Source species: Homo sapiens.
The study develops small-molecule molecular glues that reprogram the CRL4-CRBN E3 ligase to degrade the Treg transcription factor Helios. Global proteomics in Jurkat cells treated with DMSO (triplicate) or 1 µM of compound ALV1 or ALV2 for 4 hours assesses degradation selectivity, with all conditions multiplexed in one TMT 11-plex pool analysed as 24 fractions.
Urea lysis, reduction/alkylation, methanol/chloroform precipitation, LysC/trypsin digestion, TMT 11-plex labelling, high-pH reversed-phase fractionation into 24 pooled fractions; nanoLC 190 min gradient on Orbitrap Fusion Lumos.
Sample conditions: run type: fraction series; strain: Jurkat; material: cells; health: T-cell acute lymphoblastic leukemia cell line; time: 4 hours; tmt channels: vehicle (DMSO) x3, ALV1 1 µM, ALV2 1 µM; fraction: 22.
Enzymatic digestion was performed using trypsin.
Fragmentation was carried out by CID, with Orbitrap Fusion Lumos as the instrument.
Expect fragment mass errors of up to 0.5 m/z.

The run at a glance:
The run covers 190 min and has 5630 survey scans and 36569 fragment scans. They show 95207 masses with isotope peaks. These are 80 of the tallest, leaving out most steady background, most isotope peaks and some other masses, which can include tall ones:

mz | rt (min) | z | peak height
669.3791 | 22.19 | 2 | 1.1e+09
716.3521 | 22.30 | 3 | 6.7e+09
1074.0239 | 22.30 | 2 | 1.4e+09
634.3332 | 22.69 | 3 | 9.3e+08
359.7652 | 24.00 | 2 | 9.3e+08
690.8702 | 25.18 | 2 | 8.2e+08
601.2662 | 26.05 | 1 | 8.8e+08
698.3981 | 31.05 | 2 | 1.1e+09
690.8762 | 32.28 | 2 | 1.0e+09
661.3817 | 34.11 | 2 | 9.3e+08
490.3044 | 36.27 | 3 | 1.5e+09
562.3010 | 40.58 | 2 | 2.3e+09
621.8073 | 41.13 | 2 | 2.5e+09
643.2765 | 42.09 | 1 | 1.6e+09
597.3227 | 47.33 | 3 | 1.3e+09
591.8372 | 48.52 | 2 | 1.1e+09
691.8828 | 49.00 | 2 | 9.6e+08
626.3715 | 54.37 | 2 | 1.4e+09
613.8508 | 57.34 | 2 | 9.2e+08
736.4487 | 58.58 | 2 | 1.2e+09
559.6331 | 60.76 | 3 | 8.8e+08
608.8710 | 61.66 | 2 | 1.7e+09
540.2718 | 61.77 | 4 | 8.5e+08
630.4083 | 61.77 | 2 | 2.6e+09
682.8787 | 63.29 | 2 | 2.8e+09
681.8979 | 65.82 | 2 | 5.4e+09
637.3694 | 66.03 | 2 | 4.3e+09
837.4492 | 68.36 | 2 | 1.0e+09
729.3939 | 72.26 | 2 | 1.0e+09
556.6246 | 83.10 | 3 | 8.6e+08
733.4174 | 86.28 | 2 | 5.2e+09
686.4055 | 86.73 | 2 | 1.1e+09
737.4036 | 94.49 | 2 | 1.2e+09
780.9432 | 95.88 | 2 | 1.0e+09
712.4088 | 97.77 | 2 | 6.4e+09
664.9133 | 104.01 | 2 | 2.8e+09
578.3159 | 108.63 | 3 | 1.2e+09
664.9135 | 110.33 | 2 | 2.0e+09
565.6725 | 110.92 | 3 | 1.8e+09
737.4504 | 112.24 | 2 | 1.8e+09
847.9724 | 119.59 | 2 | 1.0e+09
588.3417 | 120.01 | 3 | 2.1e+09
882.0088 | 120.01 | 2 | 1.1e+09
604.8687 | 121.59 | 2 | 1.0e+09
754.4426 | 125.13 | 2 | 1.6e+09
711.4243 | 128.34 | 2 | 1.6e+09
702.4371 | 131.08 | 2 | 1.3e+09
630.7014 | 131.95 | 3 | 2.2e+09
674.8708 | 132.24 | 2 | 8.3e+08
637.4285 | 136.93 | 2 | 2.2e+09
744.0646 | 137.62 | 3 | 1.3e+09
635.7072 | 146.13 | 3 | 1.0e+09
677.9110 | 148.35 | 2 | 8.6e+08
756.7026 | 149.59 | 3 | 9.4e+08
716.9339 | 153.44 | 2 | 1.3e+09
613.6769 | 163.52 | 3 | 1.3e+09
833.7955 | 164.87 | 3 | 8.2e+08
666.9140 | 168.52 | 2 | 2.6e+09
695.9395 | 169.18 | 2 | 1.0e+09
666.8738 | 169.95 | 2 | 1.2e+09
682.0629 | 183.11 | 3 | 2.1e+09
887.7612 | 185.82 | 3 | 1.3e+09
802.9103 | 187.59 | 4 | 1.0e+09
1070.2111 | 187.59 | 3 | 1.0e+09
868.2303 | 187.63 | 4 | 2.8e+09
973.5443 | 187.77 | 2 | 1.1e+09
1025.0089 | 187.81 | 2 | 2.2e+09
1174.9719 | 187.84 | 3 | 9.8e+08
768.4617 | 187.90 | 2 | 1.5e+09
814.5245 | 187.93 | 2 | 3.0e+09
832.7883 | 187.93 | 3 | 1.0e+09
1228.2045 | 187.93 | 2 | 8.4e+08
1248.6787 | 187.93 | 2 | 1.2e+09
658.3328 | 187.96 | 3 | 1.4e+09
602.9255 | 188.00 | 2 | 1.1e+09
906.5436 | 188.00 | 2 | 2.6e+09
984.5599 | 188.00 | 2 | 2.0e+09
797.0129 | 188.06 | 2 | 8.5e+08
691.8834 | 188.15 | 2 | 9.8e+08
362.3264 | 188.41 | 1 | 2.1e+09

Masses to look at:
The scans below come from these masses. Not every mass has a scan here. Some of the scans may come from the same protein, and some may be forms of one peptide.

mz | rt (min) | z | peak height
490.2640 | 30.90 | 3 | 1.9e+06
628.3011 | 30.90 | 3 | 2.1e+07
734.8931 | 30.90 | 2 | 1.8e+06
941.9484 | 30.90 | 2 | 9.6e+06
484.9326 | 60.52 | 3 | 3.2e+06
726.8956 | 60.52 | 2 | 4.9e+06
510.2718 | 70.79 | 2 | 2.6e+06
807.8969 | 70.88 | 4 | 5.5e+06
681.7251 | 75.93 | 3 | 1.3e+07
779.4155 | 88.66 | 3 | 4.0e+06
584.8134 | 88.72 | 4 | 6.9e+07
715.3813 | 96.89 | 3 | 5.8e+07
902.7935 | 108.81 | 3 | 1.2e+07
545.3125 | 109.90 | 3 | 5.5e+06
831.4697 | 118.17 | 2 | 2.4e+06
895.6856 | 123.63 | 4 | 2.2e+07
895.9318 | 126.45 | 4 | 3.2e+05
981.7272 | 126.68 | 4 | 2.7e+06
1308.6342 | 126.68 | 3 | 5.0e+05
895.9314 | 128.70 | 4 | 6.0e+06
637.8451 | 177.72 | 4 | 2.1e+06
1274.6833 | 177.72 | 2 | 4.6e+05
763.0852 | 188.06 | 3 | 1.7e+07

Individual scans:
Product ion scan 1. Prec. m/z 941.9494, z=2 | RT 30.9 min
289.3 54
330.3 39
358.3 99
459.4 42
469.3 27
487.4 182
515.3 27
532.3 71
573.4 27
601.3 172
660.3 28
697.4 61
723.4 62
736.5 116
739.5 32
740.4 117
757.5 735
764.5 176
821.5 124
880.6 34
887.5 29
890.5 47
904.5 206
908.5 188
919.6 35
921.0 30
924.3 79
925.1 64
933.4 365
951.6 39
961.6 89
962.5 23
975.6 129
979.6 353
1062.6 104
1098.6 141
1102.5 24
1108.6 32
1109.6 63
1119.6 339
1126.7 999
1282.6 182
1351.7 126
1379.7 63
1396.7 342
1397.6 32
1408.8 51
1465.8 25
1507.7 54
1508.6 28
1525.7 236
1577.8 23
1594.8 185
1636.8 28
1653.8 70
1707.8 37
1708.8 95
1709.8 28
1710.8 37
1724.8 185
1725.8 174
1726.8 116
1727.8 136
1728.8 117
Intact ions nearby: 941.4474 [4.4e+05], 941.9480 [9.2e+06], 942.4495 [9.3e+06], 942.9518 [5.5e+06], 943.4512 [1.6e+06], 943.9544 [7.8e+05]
Interpreted peaks:
y2+: 289.3
a1+: 330.3
b1+: 358.3
a2+: 459.4
b2-H2O+: 469.3
b2+: 487.4
y5-NH3+: 515.3
y5+: 532.3
a3+: 573.4
b3+: 601.3
y6+: 660.3
a4+: 736.5
y7-H2O+: 739.5
y7-NH3+: 740.4
y7+: 757.5
b4+: 764.5
b5+: 821.5
a6+: 880.6
y8-NH3+: 887.5
b6-H2O+: 890.5
y8+: 904.5
b6+: 908.5
precursor-H2O++: 933.4
a7+: 951.6
b7-H2O+: 961.6
y9+: 975.6
b7+: 979.6
y10+: 1062.6
a8+: 1098.6
y11-NH3+: 1102.5
b8-H2O+: 1108.6
b8-NH3+: 1109.6
y11+: 1119.6
b8+: 1126.7
y12+: 1282.6
b10+: 1351.7
y13-NH3+: 1379.7
y13+: 1396.7
y13+ 13C: 1397.6
b11+: 1408.8
b12+: 1465.8
y14-H2O+: 1507.7
y14+: 1525.7
b13-NH3+: 1577.8
b13+: 1594.8
b14+: 1708.8
b14+ 13C: 1709.8
Suggested sequence: (+229.16)-QENYGSAFPQGGENR [99%]

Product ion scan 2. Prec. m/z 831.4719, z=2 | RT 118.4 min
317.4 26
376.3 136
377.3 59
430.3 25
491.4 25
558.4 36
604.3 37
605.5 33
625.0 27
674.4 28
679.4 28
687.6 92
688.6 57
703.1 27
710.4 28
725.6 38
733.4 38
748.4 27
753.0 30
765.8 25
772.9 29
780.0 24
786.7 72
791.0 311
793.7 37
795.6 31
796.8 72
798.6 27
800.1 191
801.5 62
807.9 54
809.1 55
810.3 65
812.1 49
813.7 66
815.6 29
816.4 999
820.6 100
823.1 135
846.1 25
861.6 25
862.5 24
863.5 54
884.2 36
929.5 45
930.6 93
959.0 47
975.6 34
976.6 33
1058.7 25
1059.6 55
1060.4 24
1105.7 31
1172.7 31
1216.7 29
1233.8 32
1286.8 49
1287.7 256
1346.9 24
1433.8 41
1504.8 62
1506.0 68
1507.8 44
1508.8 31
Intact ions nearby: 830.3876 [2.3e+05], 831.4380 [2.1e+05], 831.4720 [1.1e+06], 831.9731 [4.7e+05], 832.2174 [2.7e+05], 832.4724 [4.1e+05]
Interpreted peaks:
b1+: 317.4
y1+: 376.3
b2+: 430.3
y2+: 491.4
b3+: 558.4
y3+: 604.3
b4+: 687.6
y4+: 733.4
b6+: 929.5
y6+: 975.6
b7+: 1058.7
b9+: 1286.8
Suggested sequence: (+229.16)-SIQEIQ(+0.98)ELDK(+229.16) [95%]

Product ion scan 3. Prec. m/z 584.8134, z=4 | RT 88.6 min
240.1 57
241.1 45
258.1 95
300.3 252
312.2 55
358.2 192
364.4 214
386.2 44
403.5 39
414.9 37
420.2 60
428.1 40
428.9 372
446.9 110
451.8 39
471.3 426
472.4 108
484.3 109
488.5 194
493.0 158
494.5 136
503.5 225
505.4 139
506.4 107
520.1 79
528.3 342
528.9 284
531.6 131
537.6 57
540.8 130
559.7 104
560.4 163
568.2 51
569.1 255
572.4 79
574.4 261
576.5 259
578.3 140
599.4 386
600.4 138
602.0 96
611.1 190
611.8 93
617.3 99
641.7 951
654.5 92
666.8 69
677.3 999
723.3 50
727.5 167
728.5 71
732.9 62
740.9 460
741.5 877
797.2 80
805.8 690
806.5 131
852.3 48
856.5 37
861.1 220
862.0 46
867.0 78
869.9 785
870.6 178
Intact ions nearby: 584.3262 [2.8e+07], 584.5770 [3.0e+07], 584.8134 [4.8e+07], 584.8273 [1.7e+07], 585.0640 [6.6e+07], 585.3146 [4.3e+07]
Interpreted peaks:
y2+: 312.2
b1+: 358.2
b5++: 428.9
y7++: 446.9
b2+: 471.3
b2+ 13C: 472.4
y8++: 503.5
b7++: 528.3
y9++: 559.7
b3+: 599.4
b3+ 13C: 600.4
y10++: 641.7
y11++: 677.3
b4+: 727.5
b4+ 13C: 728.5
y12++: 740.9
y13++: 805.8
b5+: 856.5
y14++: 869.9
Suggested sequence: (+229.16)-QLQQEQAYLLSLQHDHR [99%]

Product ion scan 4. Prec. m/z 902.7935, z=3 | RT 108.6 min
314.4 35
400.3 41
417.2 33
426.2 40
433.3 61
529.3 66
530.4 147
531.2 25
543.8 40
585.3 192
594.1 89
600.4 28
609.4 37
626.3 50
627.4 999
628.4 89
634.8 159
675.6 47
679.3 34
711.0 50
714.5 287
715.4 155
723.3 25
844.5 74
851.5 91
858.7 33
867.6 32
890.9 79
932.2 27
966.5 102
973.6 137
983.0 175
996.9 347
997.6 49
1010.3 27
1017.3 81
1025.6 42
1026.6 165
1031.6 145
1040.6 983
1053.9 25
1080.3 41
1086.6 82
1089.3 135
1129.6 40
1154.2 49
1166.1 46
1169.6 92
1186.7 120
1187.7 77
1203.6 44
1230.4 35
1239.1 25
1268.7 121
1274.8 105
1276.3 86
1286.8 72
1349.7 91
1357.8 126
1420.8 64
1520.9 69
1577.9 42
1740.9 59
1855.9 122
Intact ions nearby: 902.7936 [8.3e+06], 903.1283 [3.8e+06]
Interpreted peaks:
y4++: 314.4
b2+: 400.3
y6++: 426.2
y2+: 433.3
b3+: 529.3
y3+: 530.4
b8++: 543.8
y9++: 594.1
b4+: 600.4
y4-H2O+: 609.4
y4+: 627.4
y4+ 13C: 628.4
b10-H2O++: 634.8
y10++: 675.6
y11++: 711.0
y5+: 714.5
b6+: 844.5
y6+: 851.5
y14-H2O++: 858.7
y14++: 867.6
y15++: 932.2
y7+: 966.5
b7+: 973.6
b16++ or y16++: 996.9
b17-H2O++: 1031.6
b17++: 1040.6
y17++: 1053.9
b8+: 1086.6
b18++: 1089.3
y8+: 1129.6
y19++: 1154.2
b20++: 1166.1
b9-H2O+ or y9-NH3+: 1169.6
y9+: 1186.7
b9+: 1187.7
y20++: 1203.6
b10-H2O+: 1268.7
b10+: 1286.8
y10+: 1349.7
b11+: 1357.8
y11+: 1420.8
b12+: 1520.9
b13+: 1577.9
b14+: 1740.9
b15+: 1855.9
Suggested sequence: (+229.16)-AVEADEELTVAYGYDHSPPGK(+229.16) [99%]

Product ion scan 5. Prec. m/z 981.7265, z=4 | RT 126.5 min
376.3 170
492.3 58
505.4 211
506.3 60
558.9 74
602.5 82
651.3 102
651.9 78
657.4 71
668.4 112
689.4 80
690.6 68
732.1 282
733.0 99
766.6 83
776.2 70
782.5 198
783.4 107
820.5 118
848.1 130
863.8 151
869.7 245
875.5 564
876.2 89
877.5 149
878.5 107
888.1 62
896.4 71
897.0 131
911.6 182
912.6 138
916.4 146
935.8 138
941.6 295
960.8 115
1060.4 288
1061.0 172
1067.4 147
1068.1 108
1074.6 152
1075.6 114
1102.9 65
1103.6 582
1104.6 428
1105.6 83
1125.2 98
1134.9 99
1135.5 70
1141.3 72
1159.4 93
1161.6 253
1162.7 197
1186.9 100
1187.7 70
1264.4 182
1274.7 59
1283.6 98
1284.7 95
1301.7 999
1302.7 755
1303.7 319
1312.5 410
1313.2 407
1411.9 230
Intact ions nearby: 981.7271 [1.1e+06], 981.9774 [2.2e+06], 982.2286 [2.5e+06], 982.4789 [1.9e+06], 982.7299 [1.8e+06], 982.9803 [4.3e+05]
Interpreted peaks:
y1+: 376.3
y2+: 505.4
y2+ 13C: 506.3
y3-NH3+ or b11++: 651.3
b5+: 657.4
y3+: 668.4
y4+: 782.5
y4+ 13C: 783.4
b6+: 820.5
b7+: 877.5
b7+ 13C: 878.5
b17++: 896.4
y5+: 911.6
y17++: 1067.4
y6+: 1074.6
y18++: 1102.9
b9+: 1103.6
b9+ 13C: 1104.6
y7+: 1161.6
y7+ 13C: 1162.7
y20++: 1186.9
y8+: 1274.7
b11-H2O+: 1283.6
b11-H2O+ 13C: 1284.7
b11+: 1301.7
b11+ 13C: 1302.7
y23++: 1312.5
Suggested sequence: (+229.16)-GPASDYGPEPTPPGPAAPAGTDTTSQLSYENYEK(+229.16) [90%]

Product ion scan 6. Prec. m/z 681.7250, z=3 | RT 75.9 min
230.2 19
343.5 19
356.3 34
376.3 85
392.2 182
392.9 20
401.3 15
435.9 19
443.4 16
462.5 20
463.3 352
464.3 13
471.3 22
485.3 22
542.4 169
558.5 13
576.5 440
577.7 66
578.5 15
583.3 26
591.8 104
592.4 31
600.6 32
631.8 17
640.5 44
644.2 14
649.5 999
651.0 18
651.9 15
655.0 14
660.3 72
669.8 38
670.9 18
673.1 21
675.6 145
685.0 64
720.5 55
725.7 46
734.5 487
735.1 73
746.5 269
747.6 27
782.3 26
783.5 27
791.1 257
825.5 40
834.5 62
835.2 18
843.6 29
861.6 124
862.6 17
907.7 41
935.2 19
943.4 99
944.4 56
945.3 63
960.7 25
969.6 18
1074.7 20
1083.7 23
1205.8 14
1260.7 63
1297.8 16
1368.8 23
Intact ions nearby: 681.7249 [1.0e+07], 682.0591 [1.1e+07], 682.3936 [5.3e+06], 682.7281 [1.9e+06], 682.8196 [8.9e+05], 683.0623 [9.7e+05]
Interpreted peaks:
y1+: 376.3
b5++: 392.2
y2+: 463.3
y2+ 13C: 464.3
b7++: 485.3
b8++: 542.4
y3+: 576.5
b9++: 591.8
b10++: 649.5
y4+: 675.6
b11++: 685.0
b12++: 734.5
y5+: 746.5
y5+ 13C: 747.6
b5+: 783.5
b13++: 791.1
b14-H2O++: 825.5
b14++: 834.5
y6-H2O+: 843.6
y6+: 861.6
y6+ 13C: 862.6
y7+: 960.7
b7+: 969.6
y8+: 1074.7
b8+: 1083.7
y10+: 1260.7
b11+: 1368.8
Suggested sequence: (+229.16)-GRPQDSVNVDAVISK(+229.16) [99%]

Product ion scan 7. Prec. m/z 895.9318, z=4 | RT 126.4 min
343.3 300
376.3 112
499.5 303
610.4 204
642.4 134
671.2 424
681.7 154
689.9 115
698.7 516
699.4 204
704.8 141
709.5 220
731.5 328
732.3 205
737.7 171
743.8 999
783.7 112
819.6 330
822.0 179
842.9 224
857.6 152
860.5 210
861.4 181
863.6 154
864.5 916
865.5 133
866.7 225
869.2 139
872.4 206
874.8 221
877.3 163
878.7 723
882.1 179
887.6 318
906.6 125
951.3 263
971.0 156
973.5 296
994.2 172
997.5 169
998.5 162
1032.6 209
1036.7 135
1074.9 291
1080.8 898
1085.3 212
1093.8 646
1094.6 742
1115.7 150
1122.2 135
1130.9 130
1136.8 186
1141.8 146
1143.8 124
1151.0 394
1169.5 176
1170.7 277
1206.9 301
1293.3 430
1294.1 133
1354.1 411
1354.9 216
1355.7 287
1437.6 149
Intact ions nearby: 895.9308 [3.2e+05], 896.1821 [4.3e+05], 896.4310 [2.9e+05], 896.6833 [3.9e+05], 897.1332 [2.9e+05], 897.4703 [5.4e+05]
Interpreted peaks:
b1+: 343.3
y8++: 499.5
b4+: 610.4
y17+++ or a5+: 681.7
y12++: 698.7
b5+: 709.5
y6+: 731.5
y19+++: 743.8
y7+: 860.5
b16++: 971.0
b25+++: 994.2
y8+: 997.5
b8+: 1080.8
b18++: 1093.8
y10+: 1169.5
b20++: 1206.9
b11+: 1354.1
b11+ 13C: 1354.9
Suggested sequence: (+229.16)-LPVAVNEQTGN(+0.98)GERDEMDLLGDHEENLAER [60%]; alternatively another sequence or form [40%]

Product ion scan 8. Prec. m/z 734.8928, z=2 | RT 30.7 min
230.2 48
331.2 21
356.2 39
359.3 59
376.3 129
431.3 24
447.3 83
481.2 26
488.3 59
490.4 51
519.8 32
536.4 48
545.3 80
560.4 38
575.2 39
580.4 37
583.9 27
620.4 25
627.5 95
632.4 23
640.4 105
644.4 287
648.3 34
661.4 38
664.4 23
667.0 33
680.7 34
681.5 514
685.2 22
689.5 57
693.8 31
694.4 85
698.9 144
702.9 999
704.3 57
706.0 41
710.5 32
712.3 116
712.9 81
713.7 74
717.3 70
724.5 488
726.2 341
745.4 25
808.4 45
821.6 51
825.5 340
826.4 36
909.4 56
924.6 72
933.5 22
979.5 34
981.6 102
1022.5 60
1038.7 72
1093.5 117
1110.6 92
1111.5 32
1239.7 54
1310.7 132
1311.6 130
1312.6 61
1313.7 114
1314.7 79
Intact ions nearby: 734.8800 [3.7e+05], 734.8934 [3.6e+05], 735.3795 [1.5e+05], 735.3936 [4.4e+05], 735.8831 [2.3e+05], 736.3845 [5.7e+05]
Interpreted peaks:
y1-NH3+: 359.3
y1+: 376.3
b3+: 431.3
y2+: 490.4
y7++: 519.8
b4+: 545.3
y8++: 583.9
y3+: 627.5
y9++: 640.4
b5+: 644.4
y4+: 724.5
precursor-H2O++: 726.2
b6+: 745.4
y5+: 825.5
y5+ 13C: 826.4
y6+: 924.6
b8+: 979.5
y7+: 1038.7
b9+: 1093.5
Suggested sequence: (+42.01)-M(+15.99)LQNVTPHNK(+229.16) [99%]

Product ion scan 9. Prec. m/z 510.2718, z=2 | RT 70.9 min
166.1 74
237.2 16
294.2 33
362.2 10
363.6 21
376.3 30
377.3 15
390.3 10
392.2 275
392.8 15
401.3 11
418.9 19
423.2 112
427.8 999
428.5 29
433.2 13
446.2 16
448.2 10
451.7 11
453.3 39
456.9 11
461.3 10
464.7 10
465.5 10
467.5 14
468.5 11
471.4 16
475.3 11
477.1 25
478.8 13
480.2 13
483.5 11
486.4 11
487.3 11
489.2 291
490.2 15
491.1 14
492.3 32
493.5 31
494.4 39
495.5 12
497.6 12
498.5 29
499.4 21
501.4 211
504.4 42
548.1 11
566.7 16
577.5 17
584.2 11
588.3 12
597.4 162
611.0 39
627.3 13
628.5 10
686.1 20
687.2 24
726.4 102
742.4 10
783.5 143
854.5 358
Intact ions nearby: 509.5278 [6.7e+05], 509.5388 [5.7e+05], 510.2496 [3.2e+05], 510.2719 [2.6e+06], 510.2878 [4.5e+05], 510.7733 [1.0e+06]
Interpreted peaks:
y1+: 166.1
y3+: 294.2
y4+: 423.2
b3+: 498.5
precursor-H2O++: 501.4
y5-H2O+: 504.4
b4+: 597.4
b5+: 726.4
b6+: 783.5
b7+: 854.5
Suggested sequence: (+229.16)-NGPVEGAF [99%]

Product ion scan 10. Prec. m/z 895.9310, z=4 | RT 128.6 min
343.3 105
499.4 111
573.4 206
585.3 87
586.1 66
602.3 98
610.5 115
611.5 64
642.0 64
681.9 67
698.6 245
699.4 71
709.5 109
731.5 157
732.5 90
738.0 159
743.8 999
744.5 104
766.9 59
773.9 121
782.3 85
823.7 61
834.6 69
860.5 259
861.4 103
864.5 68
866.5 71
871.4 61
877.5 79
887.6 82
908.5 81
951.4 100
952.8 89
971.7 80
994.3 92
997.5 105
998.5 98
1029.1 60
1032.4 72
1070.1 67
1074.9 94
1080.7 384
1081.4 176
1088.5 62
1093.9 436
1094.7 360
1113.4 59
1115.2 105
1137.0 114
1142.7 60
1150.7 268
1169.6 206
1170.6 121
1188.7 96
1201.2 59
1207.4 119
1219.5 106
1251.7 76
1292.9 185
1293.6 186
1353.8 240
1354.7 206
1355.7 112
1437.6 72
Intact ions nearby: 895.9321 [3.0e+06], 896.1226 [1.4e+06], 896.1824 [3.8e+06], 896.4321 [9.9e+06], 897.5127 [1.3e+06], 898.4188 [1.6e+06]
Interpreted peaks:
b1+: 343.3
y8++: 499.4
y5-NH3+ or y10++: 585.3
y5+: 602.3
b4+: 610.5
y11++: 642.0
y12++: 698.6
b5+: 709.5
y6+: 731.5
y6+ 13C: 732.5
y19+++: 743.8
b6+: 823.7
y22+++: 834.6
y7+: 860.5
y7+ 13C: 861.4
y8+: 997.5
b8+: 1080.7
b18++: 1093.9
y10+: 1169.6
y10+ 13C: 1170.6
b22++: 1292.9
b11+: 1353.8
b11+ 13C: 1354.7
Suggested sequence: (+229.16)-LPVAVNEQTGN(+0.98)GERDEMDLLGDHEENLAER [80%]; alternatively (+229.16)-LPVAVNEQ(+0.98)TGNGERDEMDLLGDHEENLAER [5%]; alternatively another sequence or form [15%]
Positional isomers that this scan does not fully resolve.

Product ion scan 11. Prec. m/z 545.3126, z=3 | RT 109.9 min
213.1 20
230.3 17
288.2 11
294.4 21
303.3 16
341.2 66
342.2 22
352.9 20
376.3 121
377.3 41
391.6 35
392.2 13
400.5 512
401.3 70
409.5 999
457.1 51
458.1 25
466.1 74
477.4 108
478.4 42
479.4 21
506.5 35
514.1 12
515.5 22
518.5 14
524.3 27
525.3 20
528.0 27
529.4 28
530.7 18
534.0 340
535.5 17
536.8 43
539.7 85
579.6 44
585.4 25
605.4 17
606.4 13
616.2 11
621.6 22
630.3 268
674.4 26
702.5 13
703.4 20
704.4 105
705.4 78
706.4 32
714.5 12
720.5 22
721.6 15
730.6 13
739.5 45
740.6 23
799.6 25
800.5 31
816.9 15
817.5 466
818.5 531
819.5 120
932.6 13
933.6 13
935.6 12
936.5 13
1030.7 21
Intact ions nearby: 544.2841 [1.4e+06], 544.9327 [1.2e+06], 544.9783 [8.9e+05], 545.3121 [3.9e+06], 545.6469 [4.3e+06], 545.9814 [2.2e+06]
Interpreted peaks:
y1+: 376.3
y1+ 13C: 377.3
b5-H2O++ or y5-H2O++: 400.5
y5++ or b5++: 409.5
y2+: 477.4
y2+ 13C: 478.4
b7++: 515.5
precursor-H2O+++: 539.7
b9++: 630.3
y4-NH3+: 703.4
b4+: 704.4
y4+: 720.5
y5+ or b5+: 817.5
Suggested sequence: (+229.16)-TMLELPDQTK(+229.16) [99%]

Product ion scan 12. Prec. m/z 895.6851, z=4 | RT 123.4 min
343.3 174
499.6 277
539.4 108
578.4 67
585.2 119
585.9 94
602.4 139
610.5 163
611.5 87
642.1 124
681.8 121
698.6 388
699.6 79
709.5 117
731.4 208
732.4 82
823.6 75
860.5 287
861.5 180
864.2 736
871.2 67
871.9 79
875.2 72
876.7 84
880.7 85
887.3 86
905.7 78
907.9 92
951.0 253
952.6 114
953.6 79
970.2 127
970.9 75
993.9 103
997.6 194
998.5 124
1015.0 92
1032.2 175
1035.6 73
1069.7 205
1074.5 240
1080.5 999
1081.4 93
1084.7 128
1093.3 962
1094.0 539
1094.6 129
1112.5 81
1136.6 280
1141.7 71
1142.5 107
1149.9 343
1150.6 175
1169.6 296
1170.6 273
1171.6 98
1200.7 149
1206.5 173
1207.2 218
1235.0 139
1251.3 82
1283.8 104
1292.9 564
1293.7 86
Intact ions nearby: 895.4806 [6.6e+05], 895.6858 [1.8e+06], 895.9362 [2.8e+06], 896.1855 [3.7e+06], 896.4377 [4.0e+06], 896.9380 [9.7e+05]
Interpreted peaks:
b1+: 343.3
y8++: 499.6
b3+: 539.4
y5+: 602.4
b4+: 610.5
b4+ 13C: 611.5
y11++: 642.1
y12++: 698.6
b5+: 709.5
y6+: 731.4
y6+ 13C: 732.4
b6+: 823.6
y7+: 860.5
y7+ 13C: 861.5
b15++: 905.7
b7+: 952.6
b7+ 13C: 953.6
b16++: 970.2
y8+: 997.6
y8+ 13C: 998.5
b17++: 1035.6
b8+: 1080.5
b8+ 13C: 1081.4
b18++: 1093.3
y9+: 1112.5
b19++: 1149.9
y10+: 1169.6
y10+ 13C: 1170.6
b20++: 1206.5
b21++: 1235.0
Suggested sequence: (+229.16)-LPVAVNEQTGNGERDEMDLLGDHEENLAER [99%]

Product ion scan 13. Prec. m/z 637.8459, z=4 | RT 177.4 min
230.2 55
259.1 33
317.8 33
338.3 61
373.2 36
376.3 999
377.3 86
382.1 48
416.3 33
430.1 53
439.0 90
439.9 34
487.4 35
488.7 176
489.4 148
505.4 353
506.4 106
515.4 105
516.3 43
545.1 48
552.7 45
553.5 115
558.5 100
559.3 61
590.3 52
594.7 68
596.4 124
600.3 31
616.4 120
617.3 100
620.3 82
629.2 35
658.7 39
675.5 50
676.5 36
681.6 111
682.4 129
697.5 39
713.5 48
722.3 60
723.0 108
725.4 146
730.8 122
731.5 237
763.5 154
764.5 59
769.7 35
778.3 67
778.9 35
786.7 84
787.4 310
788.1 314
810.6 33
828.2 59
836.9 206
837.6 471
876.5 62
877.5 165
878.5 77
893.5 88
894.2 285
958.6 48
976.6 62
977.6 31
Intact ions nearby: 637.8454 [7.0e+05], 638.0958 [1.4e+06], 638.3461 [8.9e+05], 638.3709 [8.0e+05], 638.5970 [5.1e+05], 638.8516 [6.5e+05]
Interpreted peaks:
y3++: 317.8
y1+: 376.3
y1+ 13C: 377.3
b2+: 416.3
y5++: 439.0
y2+: 505.4
y2+ 13C: 506.4
b3+: 515.4
b3+ 13C: 516.3
b8++: 553.5
y3-H2O+: 616.4
y9++: 658.7
b4+: 675.5
b10++: 681.6
b11++: 730.8
y4+: 763.5
y4+ 13C: 764.5
y12++ or b13++: 836.9
y5+: 876.5
b6+: 877.5
b6+ 13C: 878.5
b14++: 893.5
y13++: 894.2
b7+: 976.6
b7+ 13C: 977.6
Suggested sequence: (+229.16)-SVVC(+57.02)SDVEQQVIVIEEEK(+229.16) [99%]

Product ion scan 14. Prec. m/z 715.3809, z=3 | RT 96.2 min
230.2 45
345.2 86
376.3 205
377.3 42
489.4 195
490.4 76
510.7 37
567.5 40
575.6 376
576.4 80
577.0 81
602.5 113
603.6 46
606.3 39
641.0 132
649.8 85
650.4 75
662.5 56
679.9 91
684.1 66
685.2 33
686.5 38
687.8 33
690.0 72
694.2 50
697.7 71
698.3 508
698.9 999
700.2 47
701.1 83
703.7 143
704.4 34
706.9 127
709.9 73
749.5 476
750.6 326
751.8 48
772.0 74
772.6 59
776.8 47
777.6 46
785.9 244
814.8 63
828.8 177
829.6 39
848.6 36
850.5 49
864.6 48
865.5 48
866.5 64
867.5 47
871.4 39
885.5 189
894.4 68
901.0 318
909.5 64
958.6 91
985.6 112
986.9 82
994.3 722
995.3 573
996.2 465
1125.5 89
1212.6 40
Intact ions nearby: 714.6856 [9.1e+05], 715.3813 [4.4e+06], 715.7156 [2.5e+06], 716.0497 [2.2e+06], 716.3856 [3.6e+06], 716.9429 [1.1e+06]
Interpreted peaks:
b1+: 345.2
y1+: 376.3
y1+ 13C: 377.3
y2+: 489.4
y2+ 13C: 490.4
y7++: 575.6
y3+: 602.5
y3+ 13C: 603.6
b8++: 641.0
b9++: 698.3
y4+: 749.5
b10++: 772.0
y10++: 785.9
b11++: 828.8
y5+: 864.6
b5+: 866.5
Suggested sequence: (+229.16)-DTEQYEREDFLIK(+229.16) [99%]

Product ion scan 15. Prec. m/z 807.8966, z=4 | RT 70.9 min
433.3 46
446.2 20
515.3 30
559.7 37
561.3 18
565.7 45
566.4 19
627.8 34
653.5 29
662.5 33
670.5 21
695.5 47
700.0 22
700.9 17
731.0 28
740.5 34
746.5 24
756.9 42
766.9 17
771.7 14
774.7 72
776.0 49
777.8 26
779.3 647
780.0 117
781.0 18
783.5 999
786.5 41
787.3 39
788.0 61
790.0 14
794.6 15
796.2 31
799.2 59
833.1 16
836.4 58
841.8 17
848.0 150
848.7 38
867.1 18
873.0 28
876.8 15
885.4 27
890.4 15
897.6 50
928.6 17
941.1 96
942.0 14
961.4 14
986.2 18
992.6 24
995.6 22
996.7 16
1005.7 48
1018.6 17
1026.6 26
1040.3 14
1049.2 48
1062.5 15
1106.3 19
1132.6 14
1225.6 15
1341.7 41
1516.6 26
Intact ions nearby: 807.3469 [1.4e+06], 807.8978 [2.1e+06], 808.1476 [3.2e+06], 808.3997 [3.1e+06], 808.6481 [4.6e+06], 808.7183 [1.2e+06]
Interpreted peaks:
b3-H3PO4+: 515.3
y17+++: 627.8
b4-H3PO4+: 662.5
y13++: 731.0
y21+++: 756.9
y14++: 779.3
precursor-H3PO4++++: 783.5
y15++: 848.0
y24+++: 873.0
y16++: 897.6
y17++: 941.1
y9+: 992.6
y18++: 1005.7
y19++: 1049.2
b12-H2O+: 1516.6
Suggested sequence: (+229.16)-SES(+79.97)FSNGNSESVHPALQRPAEPQVPVR [65%]; alternatively (+229.16)-SESFS(+79.97)NGNSESVHPALQRPAEPQVPVR [20%]; alternatively (+229.16)-S(+79.97)ESFSNGNSESVHPALQRPAEPQVPVR [10%]
Positional isomers that this scan does not fully resolve.

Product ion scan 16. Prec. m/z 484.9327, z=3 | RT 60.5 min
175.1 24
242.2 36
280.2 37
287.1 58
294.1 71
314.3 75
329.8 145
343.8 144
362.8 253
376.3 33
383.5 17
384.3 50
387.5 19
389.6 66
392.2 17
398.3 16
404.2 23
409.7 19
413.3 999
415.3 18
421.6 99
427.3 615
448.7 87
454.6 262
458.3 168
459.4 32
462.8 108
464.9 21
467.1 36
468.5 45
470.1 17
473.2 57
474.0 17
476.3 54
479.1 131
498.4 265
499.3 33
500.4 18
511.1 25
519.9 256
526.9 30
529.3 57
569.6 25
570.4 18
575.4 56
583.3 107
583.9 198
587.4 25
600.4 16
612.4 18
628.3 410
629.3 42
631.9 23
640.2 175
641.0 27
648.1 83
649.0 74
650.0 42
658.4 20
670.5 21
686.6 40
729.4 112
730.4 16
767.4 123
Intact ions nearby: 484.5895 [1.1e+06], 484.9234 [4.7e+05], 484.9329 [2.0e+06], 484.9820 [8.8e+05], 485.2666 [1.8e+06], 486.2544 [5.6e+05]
Relative to scan 8, this peptide measures about 15.99 Da lighter. The peaks in common include scan 8's y1+, y7++, y8++ and y9++. Moved by the same mass: that scan's b4+ to 529.3, b5+ to 628.3, b6+ to 729.4.
Interpreted peaks:
b2+: 287.1
y4++: 362.8
y1+: 376.3
y5++: 413.3
y9+++: 427.3
y6++: 462.8
precursor-H2O+++: 479.1
y7++: 519.9
b4+: 529.3
y8++: 583.9
b5+: 628.3
b5+ 13C: 629.3
y9++: 640.2
b6+: 729.4
b6+ 13C: 730.4
Suggested sequence: (+42.01)-MLQNVTPHNK(+229.16) [99%]

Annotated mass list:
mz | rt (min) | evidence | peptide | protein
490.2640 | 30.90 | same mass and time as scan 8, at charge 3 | (+42.01)-M(+15.99)LQNVTPHNK(+229.16) | BRD2
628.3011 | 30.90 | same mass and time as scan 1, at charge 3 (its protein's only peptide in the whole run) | (+229.16)-QENYGSAFPQGGENR | ZKSCAN1 (rests on one peptide)
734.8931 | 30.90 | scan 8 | (+42.01)-M(+15.99)LQNVTPHNK(+229.16) | BRD2
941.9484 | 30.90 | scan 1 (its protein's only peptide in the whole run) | (+229.16)-QENYGSAFPQGGENR | ZKSCAN1 (rests on one peptide)
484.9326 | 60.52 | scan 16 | (+42.01)-MLQNVTPHNK(+229.16) | BRD2
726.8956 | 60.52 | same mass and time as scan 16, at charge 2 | (+42.01)-MLQNVTPHNK(+229.16) | BRD2
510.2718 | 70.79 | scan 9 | (+229.16)-NGPVEGAF | CTSB
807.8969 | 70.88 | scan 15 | (+229.16)-SES(+79.97)FSNGNSESVHPALQRPAEPQVPVR (site uncertain) | MAP4K4
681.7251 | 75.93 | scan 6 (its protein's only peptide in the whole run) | (+229.16)-GRPQDSVNVDAVISK(+229.16) | PPP2R3B (rests on one peptide)
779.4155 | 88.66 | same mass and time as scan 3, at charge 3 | (+229.16)-QLQQEQAYLLSLQHDHR | MAP4K4
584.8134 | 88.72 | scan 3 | (+229.16)-QLQQEQAYLLSLQHDHR | MAP4K4
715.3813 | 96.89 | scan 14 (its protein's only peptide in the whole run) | (+229.16)-DTEQYEREDFLIK(+229.16) | PWP1 (rests on one peptide)
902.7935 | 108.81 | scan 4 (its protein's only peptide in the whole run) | (+229.16)-AVEADEELTVAYGYDHSPPGK(+229.16) | SETD7 (rests on one peptide)
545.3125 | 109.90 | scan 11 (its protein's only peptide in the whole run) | (+229.16)-TMLELPDQTK(+229.16) | TCEANC2 (rests on one peptide)
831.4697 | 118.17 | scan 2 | (+229.16)-SIQEIQ(+0.98)ELDK(+229.16) | ARHGDIA
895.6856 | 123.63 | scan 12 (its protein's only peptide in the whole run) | (+229.16)-LPVAVNEQTGNGERDEMDLLGDHEENLAER | PATL1 (rests on one peptide)
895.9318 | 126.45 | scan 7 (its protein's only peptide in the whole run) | (+229.16)-LPVAVNEQTGN(+0.98)GERDEMDLLGDHEENLAER (uncertain) | PATL1, if the peptide is right (rests on one peptide)
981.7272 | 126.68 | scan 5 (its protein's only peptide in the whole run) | (+229.16)-GPASDYGPEPTPPGPAAPAGTDTTSQLSYENYEK(+229.16) | KIRREL1 (rests on one peptide)
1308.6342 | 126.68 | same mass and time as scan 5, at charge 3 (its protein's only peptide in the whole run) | (+229.16)-GPASDYGPEPTPPGPAAPAGTDTTSQLSYENYEK(+229.16) | KIRREL1 (rests on one peptide)
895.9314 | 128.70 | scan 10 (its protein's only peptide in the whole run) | (+229.16)-LPVAVNEQTGN(+0.98)GERDEMDLLGDHEENLAER (site uncertain) | PATL1 (rests on one peptide)
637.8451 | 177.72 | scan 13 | (+229.16)-SVVC(+57.02)SDVEQQVIVIEEEK(+229.16) | DDX46
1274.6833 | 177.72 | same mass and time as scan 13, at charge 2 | (+229.16)-SVVC(+57.02)SDVEQQVIVIEEEK(+229.16) | DDX46
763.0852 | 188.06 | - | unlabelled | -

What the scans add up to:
- Scans 3 and 15: 2 peptides of Mitogen-activated protein kinase kinase kinase kinase 4 (MAP4K4, O95819). These scans cover residues 513-529 and 600-626 of its 1239 residues.